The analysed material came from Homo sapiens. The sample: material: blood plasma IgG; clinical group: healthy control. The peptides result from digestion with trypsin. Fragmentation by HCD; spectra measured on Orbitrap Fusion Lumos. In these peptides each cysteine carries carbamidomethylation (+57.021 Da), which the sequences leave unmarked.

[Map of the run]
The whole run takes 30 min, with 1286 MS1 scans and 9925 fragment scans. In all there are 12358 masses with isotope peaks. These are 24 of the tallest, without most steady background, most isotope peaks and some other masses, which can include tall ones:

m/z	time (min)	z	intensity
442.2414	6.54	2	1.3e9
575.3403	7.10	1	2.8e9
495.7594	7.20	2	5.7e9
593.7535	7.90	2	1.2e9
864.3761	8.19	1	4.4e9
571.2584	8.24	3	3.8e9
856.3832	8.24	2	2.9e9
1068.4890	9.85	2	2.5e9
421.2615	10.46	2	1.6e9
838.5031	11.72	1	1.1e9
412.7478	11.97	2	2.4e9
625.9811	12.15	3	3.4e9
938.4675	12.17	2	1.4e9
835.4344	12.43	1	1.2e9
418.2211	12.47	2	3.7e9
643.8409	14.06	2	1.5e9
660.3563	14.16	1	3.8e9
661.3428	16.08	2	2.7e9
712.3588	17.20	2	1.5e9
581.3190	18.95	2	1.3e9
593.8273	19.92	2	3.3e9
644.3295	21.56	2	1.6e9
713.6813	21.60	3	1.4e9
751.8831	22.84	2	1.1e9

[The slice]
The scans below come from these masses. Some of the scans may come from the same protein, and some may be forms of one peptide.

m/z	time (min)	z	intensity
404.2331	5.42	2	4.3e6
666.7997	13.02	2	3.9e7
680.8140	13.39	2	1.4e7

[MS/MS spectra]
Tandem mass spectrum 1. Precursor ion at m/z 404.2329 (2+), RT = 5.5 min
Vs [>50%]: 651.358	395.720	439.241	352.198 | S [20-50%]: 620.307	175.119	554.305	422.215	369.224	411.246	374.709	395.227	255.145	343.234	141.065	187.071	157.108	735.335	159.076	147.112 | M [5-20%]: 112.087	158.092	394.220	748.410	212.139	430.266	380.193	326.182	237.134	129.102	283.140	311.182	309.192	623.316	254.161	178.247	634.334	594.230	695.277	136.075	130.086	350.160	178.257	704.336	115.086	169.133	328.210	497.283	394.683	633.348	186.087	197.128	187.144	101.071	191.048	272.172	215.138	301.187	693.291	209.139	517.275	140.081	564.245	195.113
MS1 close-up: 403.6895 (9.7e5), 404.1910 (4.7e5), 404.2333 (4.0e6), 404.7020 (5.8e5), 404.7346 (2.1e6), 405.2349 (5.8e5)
Putative peptide: RPGQPPR
How sure: high
Labelled peaks: 175.119 -> y1, 272.172 -> y2, 369.224 -> y3, 497.283 -> y4, 554.305 -> y5, 651.358 -> y6, 326.182 -> y6^2, 254.161 -> b2, 311.182 -> b3, 439.241 -> b4, 633.348 -> b6, 157.108 -> y1-H2O, 158.092 -> y1-NH3, 255.145 -> y2-NH3, 352.198 -> y3-NH3, 634.334 -> y6-NH3, 237.134 -> b2-NH3, 422.215 -> b4-NH3, 411.246 -> a4, 395.227 -> prec-H2O^2, 395.720 -> prec-NH3^2, 186.087 -> internal-GQ, 195.113 -> internal-PP, 283.140 -> internal-PGQ, 380.193 -> internal-PGQP, 101.071 -> imm Q, 112.087 -> imm R-NH3

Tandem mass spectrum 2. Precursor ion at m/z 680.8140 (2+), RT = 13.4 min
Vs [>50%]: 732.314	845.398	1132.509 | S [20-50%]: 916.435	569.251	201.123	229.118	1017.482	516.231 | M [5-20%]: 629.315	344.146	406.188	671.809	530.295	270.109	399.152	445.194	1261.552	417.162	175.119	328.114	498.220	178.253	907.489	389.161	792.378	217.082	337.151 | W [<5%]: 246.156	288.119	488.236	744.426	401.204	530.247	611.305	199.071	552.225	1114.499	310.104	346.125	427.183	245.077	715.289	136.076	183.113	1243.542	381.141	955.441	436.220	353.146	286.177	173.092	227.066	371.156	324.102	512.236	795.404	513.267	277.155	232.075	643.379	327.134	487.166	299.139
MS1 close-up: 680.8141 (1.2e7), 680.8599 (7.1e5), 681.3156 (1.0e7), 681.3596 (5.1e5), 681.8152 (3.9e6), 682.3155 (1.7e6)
Putative peptide: no confident match

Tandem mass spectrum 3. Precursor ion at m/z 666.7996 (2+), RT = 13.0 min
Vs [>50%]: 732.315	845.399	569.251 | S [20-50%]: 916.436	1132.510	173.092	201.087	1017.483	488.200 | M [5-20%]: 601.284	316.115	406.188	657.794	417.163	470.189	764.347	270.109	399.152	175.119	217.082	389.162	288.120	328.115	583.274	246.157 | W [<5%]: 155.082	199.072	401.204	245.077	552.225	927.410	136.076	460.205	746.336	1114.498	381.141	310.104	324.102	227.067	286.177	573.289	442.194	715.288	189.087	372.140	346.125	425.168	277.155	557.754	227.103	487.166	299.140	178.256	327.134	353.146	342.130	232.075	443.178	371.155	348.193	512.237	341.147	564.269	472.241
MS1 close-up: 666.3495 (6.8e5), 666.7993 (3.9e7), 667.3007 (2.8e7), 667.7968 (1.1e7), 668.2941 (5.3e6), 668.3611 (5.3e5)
Putative peptide: AEDTAIYYCAR
How sure: high
Labelled peaks: 175.119 -> y1, 246.157 -> y2, 406.188 -> y3, 569.251 -> y4, 732.315 -> y5, 845.399 -> y6, 916.436 -> y7, 1017.483 -> y8, 1132.510 -> y9, 201.087 -> b2, 316.115 -> b3, 417.163 -> b4, 488.200 -> b5, 601.284 -> b6, 764.347 -> b7, 927.410 -> b8, 389.162 -> y3-NH3, 552.225 -> y4-NH3, 715.288 -> y5-NH3, 1114.498 -> y9-H2O, 557.754 -> y9-H2O^2, 399.152 -> b4-H2O, 470.189 -> b5-H2O, 583.274 -> b6-H2O, 746.336 -> b7-H2O, 173.092 -> a2, 288.120 -> a3, 460.205 -> a5, 573.289 -> a6, 657.794 -> prec-H2O^2, 189.087 -> internal-DT-CO, 199.072 -> internal-DT-H2O, 217.082 -> internal-DT, 227.067 -> internal-ED-H2O, 232.075 -> internal-CA, 245.077 -> internal-ED, 277.155 -> internal-IY, 286.177 -> internal-TAI, 299.140 -> internal-YY-CO, 324.102 -> internal-YC, 327.134 -> internal-YY, 328.115 -> internal-EDT-H2O, 346.125 -> internal-EDT, 348.193 -> internal-AIY, 401.204 -> internal-DTAI, 487.166 -> internal-YYC, 136.076 -> imm Y

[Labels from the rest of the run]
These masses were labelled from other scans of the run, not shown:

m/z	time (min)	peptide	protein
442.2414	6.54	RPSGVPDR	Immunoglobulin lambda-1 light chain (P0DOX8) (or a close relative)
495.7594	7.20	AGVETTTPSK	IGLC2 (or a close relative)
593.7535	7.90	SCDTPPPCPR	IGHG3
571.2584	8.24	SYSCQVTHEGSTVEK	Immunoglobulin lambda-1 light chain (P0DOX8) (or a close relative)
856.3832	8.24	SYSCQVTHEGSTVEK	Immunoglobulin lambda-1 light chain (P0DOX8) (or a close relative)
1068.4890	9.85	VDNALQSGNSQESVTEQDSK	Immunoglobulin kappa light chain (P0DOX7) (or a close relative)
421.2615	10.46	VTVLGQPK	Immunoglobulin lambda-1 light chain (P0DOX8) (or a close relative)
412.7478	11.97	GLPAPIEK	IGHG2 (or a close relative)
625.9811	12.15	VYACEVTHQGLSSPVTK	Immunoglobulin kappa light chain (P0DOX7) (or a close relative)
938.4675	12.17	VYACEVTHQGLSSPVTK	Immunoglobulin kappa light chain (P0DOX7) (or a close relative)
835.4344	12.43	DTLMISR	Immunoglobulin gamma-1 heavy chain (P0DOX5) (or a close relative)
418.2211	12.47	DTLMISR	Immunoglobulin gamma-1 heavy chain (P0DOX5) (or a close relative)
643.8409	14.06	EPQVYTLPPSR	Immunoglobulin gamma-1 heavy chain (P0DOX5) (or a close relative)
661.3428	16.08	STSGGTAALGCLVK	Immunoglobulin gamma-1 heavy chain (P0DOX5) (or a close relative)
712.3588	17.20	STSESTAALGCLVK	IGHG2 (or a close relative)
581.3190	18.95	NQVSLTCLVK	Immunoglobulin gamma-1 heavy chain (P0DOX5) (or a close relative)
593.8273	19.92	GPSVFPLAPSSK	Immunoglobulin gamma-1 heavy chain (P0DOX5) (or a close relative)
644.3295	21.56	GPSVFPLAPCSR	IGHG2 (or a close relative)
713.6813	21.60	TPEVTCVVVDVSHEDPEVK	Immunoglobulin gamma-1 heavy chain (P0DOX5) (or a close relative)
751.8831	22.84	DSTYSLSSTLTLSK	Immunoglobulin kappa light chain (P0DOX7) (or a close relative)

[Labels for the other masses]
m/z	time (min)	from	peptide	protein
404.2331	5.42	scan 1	RPGQPPR	IGKV2D-24 (or a close relative)
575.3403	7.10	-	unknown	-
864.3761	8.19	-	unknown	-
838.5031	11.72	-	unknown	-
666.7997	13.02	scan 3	AEDTAIYYCAR	-
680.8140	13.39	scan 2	unknown	-
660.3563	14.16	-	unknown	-